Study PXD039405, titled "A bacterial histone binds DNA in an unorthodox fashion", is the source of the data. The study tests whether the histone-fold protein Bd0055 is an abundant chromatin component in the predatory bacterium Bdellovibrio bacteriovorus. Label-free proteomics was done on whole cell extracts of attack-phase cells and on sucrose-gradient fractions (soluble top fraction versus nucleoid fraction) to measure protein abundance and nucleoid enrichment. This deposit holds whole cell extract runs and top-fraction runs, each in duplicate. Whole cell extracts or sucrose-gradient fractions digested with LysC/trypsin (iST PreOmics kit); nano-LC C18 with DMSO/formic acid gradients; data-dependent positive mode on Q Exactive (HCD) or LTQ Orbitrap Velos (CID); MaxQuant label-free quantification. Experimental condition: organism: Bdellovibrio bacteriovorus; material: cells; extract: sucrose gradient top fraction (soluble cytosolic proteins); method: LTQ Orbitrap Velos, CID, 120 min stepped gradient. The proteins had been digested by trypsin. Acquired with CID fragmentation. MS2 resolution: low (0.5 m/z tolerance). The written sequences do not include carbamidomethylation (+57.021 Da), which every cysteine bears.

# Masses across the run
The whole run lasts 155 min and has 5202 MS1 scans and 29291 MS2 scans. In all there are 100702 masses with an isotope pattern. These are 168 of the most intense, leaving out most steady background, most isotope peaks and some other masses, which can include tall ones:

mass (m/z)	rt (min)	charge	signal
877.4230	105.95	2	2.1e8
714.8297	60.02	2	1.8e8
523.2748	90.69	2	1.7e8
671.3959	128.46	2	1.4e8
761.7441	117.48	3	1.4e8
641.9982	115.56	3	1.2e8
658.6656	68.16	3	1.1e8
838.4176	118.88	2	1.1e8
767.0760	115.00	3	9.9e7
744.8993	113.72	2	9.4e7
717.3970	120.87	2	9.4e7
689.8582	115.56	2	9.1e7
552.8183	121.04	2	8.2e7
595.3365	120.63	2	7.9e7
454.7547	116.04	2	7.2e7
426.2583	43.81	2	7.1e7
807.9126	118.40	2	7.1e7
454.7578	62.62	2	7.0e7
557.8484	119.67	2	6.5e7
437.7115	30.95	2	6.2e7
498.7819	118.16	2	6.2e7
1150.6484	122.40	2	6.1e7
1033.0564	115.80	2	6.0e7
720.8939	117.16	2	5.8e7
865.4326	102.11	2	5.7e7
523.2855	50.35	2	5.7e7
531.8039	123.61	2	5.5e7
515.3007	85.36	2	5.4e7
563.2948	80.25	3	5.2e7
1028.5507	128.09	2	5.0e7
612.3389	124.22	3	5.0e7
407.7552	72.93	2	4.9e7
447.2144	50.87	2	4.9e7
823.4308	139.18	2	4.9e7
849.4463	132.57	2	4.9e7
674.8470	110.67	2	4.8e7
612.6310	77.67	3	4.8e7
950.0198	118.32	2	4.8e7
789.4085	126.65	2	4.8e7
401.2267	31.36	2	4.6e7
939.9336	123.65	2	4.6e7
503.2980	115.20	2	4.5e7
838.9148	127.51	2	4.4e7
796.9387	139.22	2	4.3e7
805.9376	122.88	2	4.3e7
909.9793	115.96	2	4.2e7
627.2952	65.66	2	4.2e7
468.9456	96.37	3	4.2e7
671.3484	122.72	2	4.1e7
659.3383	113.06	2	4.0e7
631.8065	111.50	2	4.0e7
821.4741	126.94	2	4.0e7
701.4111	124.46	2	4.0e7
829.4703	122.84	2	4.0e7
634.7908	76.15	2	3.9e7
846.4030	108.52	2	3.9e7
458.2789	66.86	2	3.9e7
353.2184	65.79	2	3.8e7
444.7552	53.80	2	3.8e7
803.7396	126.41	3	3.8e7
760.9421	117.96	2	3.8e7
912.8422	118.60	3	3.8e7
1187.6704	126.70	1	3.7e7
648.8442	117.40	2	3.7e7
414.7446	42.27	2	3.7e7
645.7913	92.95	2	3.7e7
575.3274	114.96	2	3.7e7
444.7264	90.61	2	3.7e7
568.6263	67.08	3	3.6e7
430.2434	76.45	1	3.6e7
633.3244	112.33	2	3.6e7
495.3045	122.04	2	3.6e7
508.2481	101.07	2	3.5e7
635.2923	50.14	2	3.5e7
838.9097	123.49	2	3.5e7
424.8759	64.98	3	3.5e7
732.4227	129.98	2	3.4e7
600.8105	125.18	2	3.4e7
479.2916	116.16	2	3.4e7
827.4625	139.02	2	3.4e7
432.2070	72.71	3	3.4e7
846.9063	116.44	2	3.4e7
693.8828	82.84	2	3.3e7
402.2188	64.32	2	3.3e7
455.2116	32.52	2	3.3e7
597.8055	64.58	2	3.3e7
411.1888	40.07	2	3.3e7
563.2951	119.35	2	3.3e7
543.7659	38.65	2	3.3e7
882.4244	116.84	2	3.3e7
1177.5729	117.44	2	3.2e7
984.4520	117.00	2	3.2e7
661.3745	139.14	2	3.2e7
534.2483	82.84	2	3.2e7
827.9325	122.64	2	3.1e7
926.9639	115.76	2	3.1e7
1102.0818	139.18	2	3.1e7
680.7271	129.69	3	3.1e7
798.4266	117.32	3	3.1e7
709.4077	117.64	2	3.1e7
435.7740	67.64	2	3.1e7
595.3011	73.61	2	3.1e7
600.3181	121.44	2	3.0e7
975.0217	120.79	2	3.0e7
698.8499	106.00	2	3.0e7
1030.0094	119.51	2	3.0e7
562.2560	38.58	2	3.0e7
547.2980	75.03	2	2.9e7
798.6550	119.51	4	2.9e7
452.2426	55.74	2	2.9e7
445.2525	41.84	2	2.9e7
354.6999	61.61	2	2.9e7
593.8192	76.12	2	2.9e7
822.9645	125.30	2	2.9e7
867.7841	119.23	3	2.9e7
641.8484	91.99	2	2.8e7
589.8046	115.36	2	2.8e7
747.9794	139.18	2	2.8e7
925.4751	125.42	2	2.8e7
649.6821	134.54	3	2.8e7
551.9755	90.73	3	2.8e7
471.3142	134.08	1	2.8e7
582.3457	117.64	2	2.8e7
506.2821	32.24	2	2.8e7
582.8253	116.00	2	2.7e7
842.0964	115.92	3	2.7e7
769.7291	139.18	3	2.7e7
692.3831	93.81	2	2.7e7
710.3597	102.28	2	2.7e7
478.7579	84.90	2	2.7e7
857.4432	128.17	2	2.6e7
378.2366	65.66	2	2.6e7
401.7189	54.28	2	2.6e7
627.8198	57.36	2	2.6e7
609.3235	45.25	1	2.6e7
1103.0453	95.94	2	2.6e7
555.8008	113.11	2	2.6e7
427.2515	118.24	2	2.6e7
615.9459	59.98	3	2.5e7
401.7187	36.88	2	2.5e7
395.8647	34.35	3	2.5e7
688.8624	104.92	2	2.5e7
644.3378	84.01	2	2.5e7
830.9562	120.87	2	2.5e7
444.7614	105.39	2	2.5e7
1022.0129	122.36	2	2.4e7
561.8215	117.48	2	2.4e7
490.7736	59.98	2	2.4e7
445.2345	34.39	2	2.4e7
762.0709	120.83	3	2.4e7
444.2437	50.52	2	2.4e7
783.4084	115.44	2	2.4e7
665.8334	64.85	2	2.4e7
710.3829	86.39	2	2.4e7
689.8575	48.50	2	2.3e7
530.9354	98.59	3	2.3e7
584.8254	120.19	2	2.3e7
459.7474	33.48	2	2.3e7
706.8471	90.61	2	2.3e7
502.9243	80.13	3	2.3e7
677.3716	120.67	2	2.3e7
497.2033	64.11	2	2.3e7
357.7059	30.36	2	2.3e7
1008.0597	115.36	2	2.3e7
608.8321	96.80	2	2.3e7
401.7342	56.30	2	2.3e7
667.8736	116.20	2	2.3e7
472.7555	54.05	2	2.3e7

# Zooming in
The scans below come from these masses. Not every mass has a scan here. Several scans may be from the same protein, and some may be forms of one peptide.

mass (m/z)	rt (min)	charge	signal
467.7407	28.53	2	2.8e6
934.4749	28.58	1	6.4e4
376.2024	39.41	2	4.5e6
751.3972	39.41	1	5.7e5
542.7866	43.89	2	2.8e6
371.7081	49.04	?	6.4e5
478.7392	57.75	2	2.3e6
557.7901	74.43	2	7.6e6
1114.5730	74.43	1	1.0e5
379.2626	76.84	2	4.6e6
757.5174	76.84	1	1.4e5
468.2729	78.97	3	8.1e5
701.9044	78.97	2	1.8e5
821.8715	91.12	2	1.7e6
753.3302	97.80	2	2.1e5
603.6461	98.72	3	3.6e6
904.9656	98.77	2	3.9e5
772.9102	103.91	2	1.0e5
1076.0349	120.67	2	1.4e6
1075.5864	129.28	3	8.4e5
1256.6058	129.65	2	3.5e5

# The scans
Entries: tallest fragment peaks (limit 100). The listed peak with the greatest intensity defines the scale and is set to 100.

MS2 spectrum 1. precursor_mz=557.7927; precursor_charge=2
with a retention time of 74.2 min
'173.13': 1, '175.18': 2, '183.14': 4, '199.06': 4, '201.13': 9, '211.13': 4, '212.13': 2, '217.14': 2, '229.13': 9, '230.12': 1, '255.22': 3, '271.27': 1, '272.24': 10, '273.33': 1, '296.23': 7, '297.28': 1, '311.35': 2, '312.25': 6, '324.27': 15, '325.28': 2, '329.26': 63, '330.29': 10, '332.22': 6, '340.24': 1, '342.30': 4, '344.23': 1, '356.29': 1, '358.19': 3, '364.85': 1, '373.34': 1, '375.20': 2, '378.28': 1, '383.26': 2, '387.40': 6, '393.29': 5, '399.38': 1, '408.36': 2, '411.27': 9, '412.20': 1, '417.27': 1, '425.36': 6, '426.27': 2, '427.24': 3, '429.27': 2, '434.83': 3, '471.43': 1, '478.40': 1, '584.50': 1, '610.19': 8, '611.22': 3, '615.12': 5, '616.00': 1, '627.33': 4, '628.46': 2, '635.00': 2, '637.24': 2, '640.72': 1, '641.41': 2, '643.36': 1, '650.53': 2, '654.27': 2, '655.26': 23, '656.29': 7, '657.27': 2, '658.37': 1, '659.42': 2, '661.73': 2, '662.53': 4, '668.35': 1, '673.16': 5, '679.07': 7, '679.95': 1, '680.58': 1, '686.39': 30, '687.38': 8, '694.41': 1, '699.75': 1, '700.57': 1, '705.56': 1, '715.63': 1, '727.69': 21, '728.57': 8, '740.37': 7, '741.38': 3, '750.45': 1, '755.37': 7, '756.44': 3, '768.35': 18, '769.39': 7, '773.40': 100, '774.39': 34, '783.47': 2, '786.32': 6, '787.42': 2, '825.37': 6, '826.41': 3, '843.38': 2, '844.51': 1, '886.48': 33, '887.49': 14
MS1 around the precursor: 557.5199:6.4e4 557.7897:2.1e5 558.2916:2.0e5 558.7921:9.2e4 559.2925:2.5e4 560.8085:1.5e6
Identified fragments: 272.24 y2; 329.26 y3; 686.39 y6; 773.40 y7; 886.48 y8; 229.13 b2; 342.30 b3; 429.27 b4; 786.32 b7; 843.38 b8; 255.22 y2-NH3; 312.25 y3-NH3; 425.36 y4-NH3; 755.37 y7-H2O; 211.13 b2-H2O; 324.27 b3-H2O; 411.27 b4-H2O; 655.26 b6-H2O; 768.35 b7-H2O; 825.37 b8-H2O; 201.13 a2; 412.20 b4-H2O M+1; 426.27 y4-NH3 M+1; 656.29 b6-H2O M+1; 687.38 y6 M+1; 769.39 b7-H2O M+1; 774.39 y7 M+1; 787.42 b7 M+1; 826.41 b8-H2O M+1; 844.51 b8 M+1; 887.49 y8 M+1
Likeliest peptide: EVISEDIGPR, 99%

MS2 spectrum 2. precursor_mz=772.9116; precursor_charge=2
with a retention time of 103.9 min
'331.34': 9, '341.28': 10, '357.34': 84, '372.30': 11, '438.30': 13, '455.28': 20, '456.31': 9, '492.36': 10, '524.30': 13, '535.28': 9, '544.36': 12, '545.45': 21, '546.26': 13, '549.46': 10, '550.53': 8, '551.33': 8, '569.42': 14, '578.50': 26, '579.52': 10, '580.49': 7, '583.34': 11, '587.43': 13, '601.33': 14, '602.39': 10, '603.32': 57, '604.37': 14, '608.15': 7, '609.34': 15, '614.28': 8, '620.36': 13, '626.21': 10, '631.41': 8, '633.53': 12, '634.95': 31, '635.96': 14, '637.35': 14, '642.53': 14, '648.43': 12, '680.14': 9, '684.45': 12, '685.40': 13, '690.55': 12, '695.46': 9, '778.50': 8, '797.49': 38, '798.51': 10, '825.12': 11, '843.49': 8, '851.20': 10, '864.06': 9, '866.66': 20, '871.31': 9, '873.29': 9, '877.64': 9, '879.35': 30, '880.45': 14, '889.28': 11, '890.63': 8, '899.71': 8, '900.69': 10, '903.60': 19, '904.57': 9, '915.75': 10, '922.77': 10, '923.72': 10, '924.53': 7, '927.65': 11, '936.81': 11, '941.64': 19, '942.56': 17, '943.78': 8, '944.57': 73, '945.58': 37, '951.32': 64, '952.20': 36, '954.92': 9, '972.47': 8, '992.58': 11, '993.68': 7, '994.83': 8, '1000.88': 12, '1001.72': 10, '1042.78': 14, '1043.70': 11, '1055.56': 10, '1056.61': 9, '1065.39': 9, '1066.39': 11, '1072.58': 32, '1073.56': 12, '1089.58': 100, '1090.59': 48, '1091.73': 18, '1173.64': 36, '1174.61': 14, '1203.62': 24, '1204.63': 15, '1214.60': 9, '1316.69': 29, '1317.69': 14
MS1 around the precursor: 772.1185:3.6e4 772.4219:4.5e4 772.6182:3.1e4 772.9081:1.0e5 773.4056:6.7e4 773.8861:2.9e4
Identified fragments: 546.26 y5; 603.32 y6; 879.35 y8; 992.58 y9; 1089.58 y10; 545.45 y10(2+); 1203.62 y11; 1316.69 y12; 341.28 b3; 455.28 b4; 778.50 b7; 941.64 b8; 1055.56 b10; 1072.58 y10-NH3; 438.30 b4-NH3; 535.28 b5-NH3; 648.43 b6-NH3; 524.30 a5; 604.37 y6 M+1; 880.45 y8 M+1; 993.68 y9 M+1; 1073.56 y10-NH3 M+1; 1090.59 y10 M+1; 1204.63 y11 M+1; 1317.69 y12 M+1
Likeliest peptide: VQLNPLIYGGGQER with an M+1 precursor, 90%

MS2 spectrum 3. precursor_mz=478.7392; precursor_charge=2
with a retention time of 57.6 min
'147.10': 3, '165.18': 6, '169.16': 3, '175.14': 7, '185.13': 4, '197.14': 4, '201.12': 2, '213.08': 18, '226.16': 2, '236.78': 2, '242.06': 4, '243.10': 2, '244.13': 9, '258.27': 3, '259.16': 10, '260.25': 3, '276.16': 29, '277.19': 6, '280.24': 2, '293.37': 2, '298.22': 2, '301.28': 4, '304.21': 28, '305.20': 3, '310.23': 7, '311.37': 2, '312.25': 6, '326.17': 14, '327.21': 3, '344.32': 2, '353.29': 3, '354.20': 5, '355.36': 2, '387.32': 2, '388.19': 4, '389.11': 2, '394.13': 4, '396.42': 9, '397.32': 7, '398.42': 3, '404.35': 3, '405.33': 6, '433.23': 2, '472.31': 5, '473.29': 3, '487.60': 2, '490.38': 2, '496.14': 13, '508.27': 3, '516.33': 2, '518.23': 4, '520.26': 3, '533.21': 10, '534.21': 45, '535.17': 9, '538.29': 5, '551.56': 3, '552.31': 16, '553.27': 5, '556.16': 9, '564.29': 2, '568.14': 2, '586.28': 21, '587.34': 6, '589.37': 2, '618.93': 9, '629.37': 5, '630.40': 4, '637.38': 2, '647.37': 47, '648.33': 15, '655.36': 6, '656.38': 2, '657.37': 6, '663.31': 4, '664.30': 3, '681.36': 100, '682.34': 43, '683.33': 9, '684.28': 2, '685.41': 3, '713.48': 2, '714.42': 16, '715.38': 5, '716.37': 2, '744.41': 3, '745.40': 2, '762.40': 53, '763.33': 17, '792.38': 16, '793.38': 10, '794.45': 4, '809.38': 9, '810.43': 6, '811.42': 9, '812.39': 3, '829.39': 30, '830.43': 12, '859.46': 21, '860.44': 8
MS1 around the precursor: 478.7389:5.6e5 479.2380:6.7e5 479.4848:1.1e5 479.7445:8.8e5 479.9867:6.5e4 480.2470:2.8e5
Identified fragments: 147.10 y1; 552.31 y4; 681.36 y5; 809.38 y6; 518.23 b4; 810.43 b6; 388.19 b3-NH3; 259.16 b2-NH3 or y2-NH3; 276.16 b2 or y2; 792.38 b6-H2O or y6-NH3; 553.27 y4 M+1; 682.34 y5 M+1
Likeliest peptide: FQEIYEK, 98%

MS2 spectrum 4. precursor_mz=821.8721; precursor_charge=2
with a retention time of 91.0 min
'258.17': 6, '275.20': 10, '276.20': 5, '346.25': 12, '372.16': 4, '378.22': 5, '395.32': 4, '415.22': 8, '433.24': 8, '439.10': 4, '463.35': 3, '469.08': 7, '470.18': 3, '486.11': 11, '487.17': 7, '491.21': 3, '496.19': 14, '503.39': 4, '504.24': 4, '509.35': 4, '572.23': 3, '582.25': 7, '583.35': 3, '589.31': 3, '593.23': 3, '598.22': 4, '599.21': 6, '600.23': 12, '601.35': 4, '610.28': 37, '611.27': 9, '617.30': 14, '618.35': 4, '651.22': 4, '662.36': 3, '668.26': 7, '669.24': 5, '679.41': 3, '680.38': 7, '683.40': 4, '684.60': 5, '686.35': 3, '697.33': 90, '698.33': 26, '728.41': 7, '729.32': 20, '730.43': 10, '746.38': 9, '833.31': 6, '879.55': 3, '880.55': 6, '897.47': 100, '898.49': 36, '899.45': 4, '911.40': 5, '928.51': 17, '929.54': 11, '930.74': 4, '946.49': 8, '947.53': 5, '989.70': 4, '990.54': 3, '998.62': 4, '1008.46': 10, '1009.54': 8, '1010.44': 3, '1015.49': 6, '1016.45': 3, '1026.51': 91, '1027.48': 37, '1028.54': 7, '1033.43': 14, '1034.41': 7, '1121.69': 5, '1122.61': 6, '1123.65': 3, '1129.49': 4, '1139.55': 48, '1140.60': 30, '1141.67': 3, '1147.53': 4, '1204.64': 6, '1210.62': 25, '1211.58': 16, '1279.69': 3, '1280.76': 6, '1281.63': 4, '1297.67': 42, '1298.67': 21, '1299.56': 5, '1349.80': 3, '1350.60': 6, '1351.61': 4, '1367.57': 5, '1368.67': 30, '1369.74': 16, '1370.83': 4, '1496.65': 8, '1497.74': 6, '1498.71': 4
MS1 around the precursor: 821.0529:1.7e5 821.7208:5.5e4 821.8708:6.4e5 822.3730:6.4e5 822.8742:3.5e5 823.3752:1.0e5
Identified fragments: 276.20 y2; 496.19 y4; 610.28 y5; 697.33 y6; 897.47 y8; 1026.51 y9; 1139.55 y10; 1210.62 y11; 1297.67 y12; 1368.67 y13; 275.20 b2; 346.25 b3; 433.24 b4; 504.24 b5; 617.30 b6; 746.38 b7; 833.31 b8; 946.49 b9; 1033.43 b10; 1147.53 b11; 1204.64 b12; 1367.57 b13; 1496.65 b14; 593.23 y5-NH3; 679.41 y6-H2O; 680.38 y6-NH3; 1008.46 y9-H2O; 1122.61 y10-NH3; 1279.69 y12-H2O; 415.22 b4-H2O; 486.11 b5-H2O; 599.21 b6-H2O; 600.23 b6-NH3; 728.41 b7-H2O; 729.32 b7-NH3; 928.51 b9-H2O; 1015.49 b10-H2O; 1129.49 b11-H2O; 589.31 a6; 601.35 b6-NH3 M+1; 611.27 y5 M+1; 618.35 b6 M+1; 698.33 y6 M+1; 730.43 b7-NH3 M+1; 898.49 y8 M+1; 929.54 b9-H2O M+1; 947.53 b9 M+1; 1027.48 y9 M+1; 1034.41 b10 M+1; 1123.65 y10-NH3 M+1; 1140.60 y10 M+1; 1211.58 y11 M+1; 1298.67 y12 M+1; 1369.74 y13 M+1; 1497.74 b14 M+1
Likeliest peptide: NCASALESISNGYEK, 99%

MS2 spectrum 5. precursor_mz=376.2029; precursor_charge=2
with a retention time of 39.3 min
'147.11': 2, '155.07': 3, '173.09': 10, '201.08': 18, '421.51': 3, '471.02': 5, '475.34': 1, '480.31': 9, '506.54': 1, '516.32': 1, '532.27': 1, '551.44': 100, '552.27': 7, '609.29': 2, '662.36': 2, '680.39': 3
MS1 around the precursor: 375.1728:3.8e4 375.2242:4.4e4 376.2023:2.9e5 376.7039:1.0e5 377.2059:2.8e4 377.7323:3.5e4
Identified fragments: 147.11 y1; 480.31 y4; 551.44 y5; 680.39 y6; 201.08 b2; 662.36 y6-H2O; 173.09 a2; 552.27 y5 M+1
Likeliest peptide: AEALGYK, 99%

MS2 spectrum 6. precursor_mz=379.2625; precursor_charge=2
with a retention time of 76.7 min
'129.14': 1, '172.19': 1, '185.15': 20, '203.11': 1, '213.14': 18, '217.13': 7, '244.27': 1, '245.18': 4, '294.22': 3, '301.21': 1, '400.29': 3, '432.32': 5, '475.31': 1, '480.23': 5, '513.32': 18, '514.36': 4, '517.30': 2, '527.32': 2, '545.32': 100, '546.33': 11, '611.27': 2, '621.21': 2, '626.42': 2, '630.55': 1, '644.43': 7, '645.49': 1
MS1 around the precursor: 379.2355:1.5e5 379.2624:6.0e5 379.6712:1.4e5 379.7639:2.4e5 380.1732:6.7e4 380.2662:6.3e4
Identified fragments: 432.32 y4; 217.13 y4(2+); 545.32 y5; 644.43 y6; 213.14 b2; 626.42 y6-H2O; 185.15 a2; 546.33 y5 M+1; 645.49 y6 M+1
Likeliest peptide: IVLTLAK, 98%

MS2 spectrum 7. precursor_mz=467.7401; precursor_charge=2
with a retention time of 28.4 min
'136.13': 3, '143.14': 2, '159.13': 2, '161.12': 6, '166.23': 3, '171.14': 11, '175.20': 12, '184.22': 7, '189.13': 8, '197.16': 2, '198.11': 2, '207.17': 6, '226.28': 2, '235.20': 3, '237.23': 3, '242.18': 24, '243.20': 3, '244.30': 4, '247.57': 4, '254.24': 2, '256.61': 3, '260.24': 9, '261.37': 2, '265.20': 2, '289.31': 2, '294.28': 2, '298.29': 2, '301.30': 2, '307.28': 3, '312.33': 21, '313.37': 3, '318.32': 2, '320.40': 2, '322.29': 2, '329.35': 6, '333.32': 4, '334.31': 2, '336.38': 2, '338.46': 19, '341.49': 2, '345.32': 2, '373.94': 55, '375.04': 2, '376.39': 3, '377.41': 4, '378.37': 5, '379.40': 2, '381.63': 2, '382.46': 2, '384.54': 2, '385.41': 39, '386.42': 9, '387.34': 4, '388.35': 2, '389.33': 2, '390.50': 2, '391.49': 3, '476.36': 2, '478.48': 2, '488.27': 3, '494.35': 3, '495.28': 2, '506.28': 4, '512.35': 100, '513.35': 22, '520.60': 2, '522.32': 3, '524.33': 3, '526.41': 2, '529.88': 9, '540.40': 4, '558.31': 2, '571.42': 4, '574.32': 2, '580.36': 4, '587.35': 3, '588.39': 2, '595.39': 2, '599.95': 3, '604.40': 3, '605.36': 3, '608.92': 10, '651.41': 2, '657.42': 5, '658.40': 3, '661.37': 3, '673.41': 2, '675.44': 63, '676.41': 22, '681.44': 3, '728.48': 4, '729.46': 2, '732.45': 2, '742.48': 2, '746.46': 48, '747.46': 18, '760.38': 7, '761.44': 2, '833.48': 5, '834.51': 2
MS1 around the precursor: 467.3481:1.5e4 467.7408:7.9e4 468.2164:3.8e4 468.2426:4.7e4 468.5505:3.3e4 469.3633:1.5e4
Identified fragments: 175.20 y1; 312.33 y2; 512.35 y4; 675.44 y5; 338.46 y5(2+); 746.46 y6; 373.94 y6(2+); 833.48 y7; 189.13 b2; 260.24 b3; 524.33 b5; 760.38 b7; 294.28 y2-H2O; 494.35 y4-H2O; 657.42 y5-H2O; 728.48 y6-H2O; 171.14 b2-H2O; 242.18 b3-H2O; 506.28 b5-H2O; 605.36 b6-H2O; 742.48 b7-H2O; 161.12 a2; 595.39 a6; 136.13 immonium Y; 513.35 y4 M+1; 676.41 y5 M+1; 747.46 y6 M+1; 761.44 b7 M+1; 834.51 y7 M+1
Likeliest peptide: TSAYTVHR, 99%

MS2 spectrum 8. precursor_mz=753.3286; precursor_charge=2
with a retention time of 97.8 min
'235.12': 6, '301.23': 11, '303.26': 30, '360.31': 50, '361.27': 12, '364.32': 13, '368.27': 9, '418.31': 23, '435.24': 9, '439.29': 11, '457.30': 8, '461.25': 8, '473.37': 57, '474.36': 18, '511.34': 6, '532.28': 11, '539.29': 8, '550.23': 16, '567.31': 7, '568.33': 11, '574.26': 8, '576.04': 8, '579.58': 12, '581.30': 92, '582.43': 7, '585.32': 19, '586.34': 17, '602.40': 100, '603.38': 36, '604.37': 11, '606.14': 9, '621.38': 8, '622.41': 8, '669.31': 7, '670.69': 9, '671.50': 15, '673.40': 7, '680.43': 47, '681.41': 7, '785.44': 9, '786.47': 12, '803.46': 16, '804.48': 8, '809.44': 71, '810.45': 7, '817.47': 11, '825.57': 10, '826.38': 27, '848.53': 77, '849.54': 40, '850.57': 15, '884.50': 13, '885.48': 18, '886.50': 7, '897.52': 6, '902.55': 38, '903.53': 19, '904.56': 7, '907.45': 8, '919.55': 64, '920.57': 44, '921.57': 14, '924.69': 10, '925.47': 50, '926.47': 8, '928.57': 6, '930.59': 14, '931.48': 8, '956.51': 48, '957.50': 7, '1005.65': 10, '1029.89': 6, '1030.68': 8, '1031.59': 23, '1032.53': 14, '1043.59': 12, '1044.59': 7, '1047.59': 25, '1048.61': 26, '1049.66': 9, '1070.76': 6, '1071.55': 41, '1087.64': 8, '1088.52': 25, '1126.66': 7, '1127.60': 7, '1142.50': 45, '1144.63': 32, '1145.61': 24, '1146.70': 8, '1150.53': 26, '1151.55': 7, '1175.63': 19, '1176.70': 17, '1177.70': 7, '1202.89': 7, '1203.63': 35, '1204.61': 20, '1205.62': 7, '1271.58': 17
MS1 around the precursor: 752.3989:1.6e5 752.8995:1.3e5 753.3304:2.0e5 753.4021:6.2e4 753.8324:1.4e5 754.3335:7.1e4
Identified fragments: 303.26 y2; 418.31 y3; 581.30 y4; 680.43 y5; 809.44 y6; 956.51 y7; 1071.55 y8; 1142.50 y9; 1271.58 y10; 235.12 b2; 364.32 b3; 435.24 b4; 550.23 b5; 826.38 b7; 925.47 b8; 1088.52 b9; 1203.63 b10; 532.28 b5-H2O; 907.45 b8-H2O; 669.31 a6; 897.52 a8; 582.43 y4 M+1; 681.41 y5 M+1; 810.45 y6 M+1; 926.47 b8 M+1; 957.50 y7 M+1; 1204.61 b10 M+1
Likeliest peptide: AYEADFEVYDQR, 99%

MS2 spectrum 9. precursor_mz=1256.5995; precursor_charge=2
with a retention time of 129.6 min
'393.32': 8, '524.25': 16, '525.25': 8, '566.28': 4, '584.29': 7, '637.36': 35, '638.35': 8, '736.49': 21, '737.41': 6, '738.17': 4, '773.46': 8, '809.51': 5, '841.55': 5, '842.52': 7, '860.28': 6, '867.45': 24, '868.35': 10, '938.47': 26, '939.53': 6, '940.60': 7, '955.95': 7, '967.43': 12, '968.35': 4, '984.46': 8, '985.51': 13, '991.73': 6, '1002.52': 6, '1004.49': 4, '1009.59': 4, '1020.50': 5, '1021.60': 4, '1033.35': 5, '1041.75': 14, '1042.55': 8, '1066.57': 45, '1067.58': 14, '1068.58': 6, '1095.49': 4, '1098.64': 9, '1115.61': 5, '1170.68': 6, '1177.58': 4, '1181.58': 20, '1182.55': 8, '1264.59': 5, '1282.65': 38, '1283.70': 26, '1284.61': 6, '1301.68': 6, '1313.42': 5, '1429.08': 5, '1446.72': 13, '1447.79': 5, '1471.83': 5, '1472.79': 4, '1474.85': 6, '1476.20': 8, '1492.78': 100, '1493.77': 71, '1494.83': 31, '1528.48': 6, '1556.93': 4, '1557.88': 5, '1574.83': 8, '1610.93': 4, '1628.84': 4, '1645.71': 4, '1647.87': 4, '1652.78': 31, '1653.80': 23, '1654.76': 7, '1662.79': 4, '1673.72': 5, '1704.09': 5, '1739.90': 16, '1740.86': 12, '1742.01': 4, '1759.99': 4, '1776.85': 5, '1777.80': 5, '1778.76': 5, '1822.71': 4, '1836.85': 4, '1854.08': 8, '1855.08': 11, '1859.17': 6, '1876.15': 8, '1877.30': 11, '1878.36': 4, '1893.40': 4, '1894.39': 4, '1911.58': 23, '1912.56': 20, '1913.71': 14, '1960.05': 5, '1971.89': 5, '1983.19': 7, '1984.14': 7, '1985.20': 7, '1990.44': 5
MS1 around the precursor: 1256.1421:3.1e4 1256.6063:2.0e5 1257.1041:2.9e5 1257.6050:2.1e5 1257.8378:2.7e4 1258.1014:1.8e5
Identified fragments: 393.32 y3; 524.25 y4; 637.36 y5; 736.49 y6; 867.45 y7; 938.47 y8; 1009.59 y9; 1066.57 y10; 1181.58 y11; 1282.65 y12; 1492.78 y14; 1652.78 y15; 1739.90 y16; 955.95 y18(2+); 1098.64 y21(2+); 1170.68 y23(2+); 773.46 b9; 1020.50 b11; 1446.72 b15; 1574.83 b17; 1645.71 b18; 1776.85 b19; 1264.59 y12-H2O; 1474.85 y14-H2O; 1836.85 y17-NH3; 584.29 b7-H2O; 842.52 b10-H2O; 1002.52 b11-H2O; 1628.84 b18-NH3; 1971.89 b21-NH3; 638.35 y5 M+1; 737.41 y6 M+1; 868.35 y7 M+1; 939.53 y8 M+1; 1021.60 b11 M+1; 1067.58 y10 M+1; 1182.55 y11 M+1; 1283.70 y12 M+1; 1447.79 b15 M+1; 1493.77 y14 M+1; 1653.80 y15 M+1; 1740.86 y16 M+1; 1777.80 b19 M+1
Likeliest peptide: ATGSITAGNSCPITDGAAMVLMMSR, 90%

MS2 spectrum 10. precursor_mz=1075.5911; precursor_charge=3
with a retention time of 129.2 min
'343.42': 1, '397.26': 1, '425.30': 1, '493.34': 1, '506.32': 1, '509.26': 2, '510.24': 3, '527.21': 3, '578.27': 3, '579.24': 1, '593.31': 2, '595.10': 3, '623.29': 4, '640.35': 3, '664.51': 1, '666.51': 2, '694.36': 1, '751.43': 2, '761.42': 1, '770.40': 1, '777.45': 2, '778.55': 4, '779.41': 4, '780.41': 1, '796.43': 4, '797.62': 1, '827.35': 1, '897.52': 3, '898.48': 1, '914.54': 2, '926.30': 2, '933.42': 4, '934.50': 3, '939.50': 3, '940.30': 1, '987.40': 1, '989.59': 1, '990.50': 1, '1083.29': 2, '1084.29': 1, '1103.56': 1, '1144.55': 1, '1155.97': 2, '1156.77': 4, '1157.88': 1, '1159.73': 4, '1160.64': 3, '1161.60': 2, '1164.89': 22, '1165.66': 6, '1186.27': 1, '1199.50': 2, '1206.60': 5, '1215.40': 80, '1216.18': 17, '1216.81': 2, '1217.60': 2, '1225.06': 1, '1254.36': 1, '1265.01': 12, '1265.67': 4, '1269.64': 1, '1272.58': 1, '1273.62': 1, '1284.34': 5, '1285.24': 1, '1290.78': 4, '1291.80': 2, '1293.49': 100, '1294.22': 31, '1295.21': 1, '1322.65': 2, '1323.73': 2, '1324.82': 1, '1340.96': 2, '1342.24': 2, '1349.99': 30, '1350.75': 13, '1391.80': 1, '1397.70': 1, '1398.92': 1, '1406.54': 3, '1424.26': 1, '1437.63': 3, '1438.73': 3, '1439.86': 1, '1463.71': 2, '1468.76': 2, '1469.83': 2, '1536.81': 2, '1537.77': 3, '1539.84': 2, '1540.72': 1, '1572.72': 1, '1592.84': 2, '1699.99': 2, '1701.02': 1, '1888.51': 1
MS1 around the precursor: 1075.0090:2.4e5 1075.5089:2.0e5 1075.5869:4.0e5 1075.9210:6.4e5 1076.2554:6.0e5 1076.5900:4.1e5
Identified fragments: no ion series assigned
Likeliest peptide: unidentified

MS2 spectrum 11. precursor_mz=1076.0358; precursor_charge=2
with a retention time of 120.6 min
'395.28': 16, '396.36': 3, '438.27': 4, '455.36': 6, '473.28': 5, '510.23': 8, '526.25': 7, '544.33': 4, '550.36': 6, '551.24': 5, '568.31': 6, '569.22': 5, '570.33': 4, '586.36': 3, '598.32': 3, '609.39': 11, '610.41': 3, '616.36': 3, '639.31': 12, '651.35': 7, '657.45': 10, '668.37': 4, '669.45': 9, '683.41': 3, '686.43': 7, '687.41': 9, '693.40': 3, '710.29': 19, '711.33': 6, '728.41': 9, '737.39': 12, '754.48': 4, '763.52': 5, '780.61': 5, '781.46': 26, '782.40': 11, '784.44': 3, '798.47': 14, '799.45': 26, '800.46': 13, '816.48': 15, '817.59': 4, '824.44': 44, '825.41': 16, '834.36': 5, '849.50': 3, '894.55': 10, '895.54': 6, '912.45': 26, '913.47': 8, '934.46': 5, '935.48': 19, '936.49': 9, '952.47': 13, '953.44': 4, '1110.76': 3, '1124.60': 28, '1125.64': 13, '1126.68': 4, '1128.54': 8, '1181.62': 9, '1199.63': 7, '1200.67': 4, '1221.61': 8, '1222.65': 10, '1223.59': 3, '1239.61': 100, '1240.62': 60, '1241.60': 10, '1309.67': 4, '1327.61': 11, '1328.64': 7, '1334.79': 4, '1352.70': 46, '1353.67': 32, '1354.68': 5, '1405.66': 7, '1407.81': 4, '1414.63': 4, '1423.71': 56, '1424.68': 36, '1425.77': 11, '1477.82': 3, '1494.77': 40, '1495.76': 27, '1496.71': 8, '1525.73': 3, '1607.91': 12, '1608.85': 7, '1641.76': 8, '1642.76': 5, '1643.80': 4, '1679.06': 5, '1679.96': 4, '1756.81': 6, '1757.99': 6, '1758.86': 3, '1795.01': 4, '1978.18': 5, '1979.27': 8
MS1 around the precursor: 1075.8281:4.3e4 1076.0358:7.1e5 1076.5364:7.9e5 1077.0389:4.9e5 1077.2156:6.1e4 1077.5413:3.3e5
Identified fragments: no ion series assigned
Likeliest peptide: unknown

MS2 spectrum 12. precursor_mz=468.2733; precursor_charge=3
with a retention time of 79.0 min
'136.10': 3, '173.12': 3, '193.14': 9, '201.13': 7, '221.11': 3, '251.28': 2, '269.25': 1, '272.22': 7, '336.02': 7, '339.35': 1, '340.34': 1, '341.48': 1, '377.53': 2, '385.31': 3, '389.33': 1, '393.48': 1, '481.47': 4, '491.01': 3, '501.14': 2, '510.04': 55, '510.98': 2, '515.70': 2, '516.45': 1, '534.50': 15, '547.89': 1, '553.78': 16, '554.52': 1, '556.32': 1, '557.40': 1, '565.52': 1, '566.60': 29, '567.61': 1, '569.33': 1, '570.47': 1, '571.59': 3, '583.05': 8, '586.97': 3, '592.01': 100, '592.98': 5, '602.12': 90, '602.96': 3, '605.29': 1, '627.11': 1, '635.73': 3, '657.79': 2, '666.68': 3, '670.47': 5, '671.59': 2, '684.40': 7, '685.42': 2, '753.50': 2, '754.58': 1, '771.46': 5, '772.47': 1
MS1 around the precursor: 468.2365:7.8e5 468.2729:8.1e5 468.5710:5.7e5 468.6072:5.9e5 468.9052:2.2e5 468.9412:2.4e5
Identified fragments: 670.47 y6; 336.02 y6(2+); 481.47 y8(2+); 510.04 y9(2+); 566.60 y10(2+); 602.12 y11(2+); 666.68 y12(2+); 201.13 b2; 272.22 b3; 385.31 b4; 193.14 b4(2+); 173.12 a2; 136.10 immonium Y; 671.59 y6 M+1
Likeliest peptide: AEALGYKPLATIR, 99%

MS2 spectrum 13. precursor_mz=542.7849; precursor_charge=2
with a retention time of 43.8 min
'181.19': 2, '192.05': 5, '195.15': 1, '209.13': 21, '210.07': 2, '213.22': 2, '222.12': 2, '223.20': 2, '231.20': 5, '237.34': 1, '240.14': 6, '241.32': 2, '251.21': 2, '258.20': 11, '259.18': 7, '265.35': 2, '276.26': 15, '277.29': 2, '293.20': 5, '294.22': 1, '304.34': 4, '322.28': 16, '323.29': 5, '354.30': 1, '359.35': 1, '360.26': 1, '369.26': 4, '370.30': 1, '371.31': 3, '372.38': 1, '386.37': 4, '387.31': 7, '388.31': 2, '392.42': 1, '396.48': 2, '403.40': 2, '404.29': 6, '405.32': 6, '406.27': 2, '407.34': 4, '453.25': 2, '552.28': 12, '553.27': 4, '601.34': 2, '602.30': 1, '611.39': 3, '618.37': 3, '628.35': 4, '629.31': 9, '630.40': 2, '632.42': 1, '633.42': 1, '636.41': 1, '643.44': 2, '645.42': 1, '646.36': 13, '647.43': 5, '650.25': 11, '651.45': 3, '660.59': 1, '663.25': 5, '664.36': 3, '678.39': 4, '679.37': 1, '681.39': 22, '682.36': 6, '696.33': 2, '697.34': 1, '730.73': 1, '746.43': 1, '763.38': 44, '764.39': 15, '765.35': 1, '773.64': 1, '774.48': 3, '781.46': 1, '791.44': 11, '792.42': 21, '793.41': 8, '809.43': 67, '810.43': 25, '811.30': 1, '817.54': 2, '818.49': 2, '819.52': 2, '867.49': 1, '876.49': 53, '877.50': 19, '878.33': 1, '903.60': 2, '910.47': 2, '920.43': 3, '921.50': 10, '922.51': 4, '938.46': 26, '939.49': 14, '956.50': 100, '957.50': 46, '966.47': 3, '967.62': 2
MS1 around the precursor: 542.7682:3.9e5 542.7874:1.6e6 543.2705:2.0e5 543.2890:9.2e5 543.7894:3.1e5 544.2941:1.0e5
Against scan 3, the neutral mass is about 128.09 Da heavier. Recurring here: scan 3's y4, y5 and y6. Moved by the same mass: that scan's b4 to 646.36 (b5 here), b6 to 938.46 (b7 here).
Identified fragments: 552.28 y4; 681.39 y5; 809.43 y6; 956.50 y7; 404.29 b3; 646.36 b5; 938.46 b7; 386.37 b3-H2O; 387.31 b3-NH3; 628.35 b5-H2O; 629.31 b5-NH3; 920.43 b7-H2O; 921.50 b7-NH3; 618.37 a5; 910.47 a7; 258.20 b2-H2O or y2-H2O; 276.26 y2 or b2; 791.44 b6-H2O or y6-H2O; 792.42 b6-NH3 or y6-NH3; 388.31 b3-NH3 M+1; 553.27 y4 M+1; 630.40 b5-NH3 M+1; 647.43 b5 M+1; 682.36 y5 M+1; 810.43 y6 M+1; 922.51 b7-NH3 M+1; 957.50 y7 M+1
Likeliest peptide: KFQEIYEK, 99%

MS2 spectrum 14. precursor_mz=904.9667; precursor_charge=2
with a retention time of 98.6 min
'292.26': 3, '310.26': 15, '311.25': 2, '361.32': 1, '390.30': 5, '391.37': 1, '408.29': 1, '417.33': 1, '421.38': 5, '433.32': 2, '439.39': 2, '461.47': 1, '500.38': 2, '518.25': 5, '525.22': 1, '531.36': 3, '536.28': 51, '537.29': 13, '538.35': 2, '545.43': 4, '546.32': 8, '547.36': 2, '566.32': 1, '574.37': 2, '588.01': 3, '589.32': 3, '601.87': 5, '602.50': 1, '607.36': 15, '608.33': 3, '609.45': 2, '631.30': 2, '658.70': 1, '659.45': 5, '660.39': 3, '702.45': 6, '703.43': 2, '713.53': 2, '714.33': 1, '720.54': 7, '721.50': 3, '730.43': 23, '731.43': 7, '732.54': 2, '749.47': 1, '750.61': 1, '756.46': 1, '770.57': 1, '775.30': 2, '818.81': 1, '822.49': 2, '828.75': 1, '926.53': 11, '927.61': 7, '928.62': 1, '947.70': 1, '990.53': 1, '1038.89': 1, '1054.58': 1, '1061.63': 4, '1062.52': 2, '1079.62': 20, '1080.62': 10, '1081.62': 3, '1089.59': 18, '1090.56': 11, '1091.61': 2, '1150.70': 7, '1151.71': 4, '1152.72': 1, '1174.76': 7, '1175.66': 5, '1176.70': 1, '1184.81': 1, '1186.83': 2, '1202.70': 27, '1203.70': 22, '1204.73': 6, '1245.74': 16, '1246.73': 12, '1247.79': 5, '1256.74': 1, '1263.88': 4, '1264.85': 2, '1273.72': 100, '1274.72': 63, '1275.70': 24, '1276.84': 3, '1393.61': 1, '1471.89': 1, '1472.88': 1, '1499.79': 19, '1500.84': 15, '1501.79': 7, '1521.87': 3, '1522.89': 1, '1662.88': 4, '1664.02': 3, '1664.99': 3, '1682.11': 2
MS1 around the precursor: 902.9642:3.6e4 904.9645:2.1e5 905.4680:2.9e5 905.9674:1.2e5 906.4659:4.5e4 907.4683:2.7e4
Identified fragments: 310.26 y2; 536.28 y4; 607.36 y5; 720.54 y6; 1079.62 y9; 1150.70 y10; 1263.88 y11; 1521.87 y13; 546.32 b4; 659.45 b5; 730.43 b6; 926.53 b8; 1089.59 b9; 1202.70 b10; 601.87 b10(2+); 1273.72 b11; 1499.79 b13; 1662.88 b14; 292.26 y2-H2O; 421.38 y3-H2O; 589.32 y5-H2O; 531.36 y9-H2O(2+); 1174.76 a10; 1245.74 y11-H2O or a11; 537.29 y4 M+1; 547.36 b4 M+1; 608.33 y5 M+1; 721.50 y6 M+1; 731.43 b6 M+1; 927.61 b8 M+1; 1080.62 y9 M+1; 1090.56 b9 M+1; 1151.71 y10 M+1; 1203.70 b10 M+1; 1264.85 y11 M+1; 1274.72 b11 M+1; 1500.84 b13 M+1; 1522.89 y13 M+1; 1664.02 b14 M+1
Likeliest peptide: MREEIAPVYLAPEYK, 99%

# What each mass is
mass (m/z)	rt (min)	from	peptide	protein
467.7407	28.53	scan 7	TSAYTVHR	Acetyl-CoA acyltransferase (Q6MM13)
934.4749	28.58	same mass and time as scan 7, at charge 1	TSAYTVHR	Acetyl-CoA acyltransferase (Q6MM13)
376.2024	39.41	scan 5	AEALGYK	Acetyl-CoA acyltransferase (Q6MM13)
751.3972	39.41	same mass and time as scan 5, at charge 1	AEALGYK	Acetyl-CoA acyltransferase (Q6MM13)
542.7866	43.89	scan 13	KFQEIYEK	Acetyl-CoA acyltransferase (Q6MM13)
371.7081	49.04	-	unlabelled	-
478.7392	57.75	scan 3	FQEIYEK	Acetyl-CoA acyltransferase (Q6MM13)
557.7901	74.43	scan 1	EVISEDIGPR	Acetyl-CoA acyltransferase (Q6MM13)
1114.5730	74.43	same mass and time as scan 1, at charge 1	EVISEDIGPR	Acetyl-CoA acyltransferase (Q6MM13)
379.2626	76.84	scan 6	IVLTLAK	Acetyl-CoA acyltransferase (Q6MM13)
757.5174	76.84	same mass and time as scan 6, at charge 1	IVLTLAK	Acetyl-CoA acyltransferase (Q6MM13)
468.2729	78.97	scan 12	AEALGYKPLATIR	Acetyl-CoA acyltransferase (Q6MM13)
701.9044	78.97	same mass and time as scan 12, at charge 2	AEALGYKPLATIR	Acetyl-CoA acyltransferase (Q6MM13)
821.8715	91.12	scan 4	NCASALESISNGYEK	Acetyl-CoA acyltransferase (Q6MM13)
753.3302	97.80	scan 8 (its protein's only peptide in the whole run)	AYEADFEVYDQR	araC (rests on one peptide)
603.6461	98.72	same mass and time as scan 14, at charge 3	MREEIAPVYLAPEYK	Acetyl-CoA acyltransferase (Q6MM13)
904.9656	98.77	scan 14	MREEIAPVYLAPEYK	Acetyl-CoA acyltransferase (Q6MM13)
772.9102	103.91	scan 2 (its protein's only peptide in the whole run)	VQLNPLIYGGGQER with an M+1 precursor	spl1 (rests on one peptide)
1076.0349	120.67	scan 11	unlabelled	-
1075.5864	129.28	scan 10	unlabelled	-
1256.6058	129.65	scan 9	ATGSITAGNSCPITDGAAMVLMMSR	Acetyl-CoA acyltransferase (Q6MM13)

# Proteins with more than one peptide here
- Scans 1, 3, 4, 5, 6, 7, 9, 12, 13 and 14: 10 peptides of Acetyl-CoA acyltransferase (Bd1835, Q6MM13). These scans cover residues 82-104, 131-138, 232-256, 274-298, 301-313 and 411-417 of its 447 residues.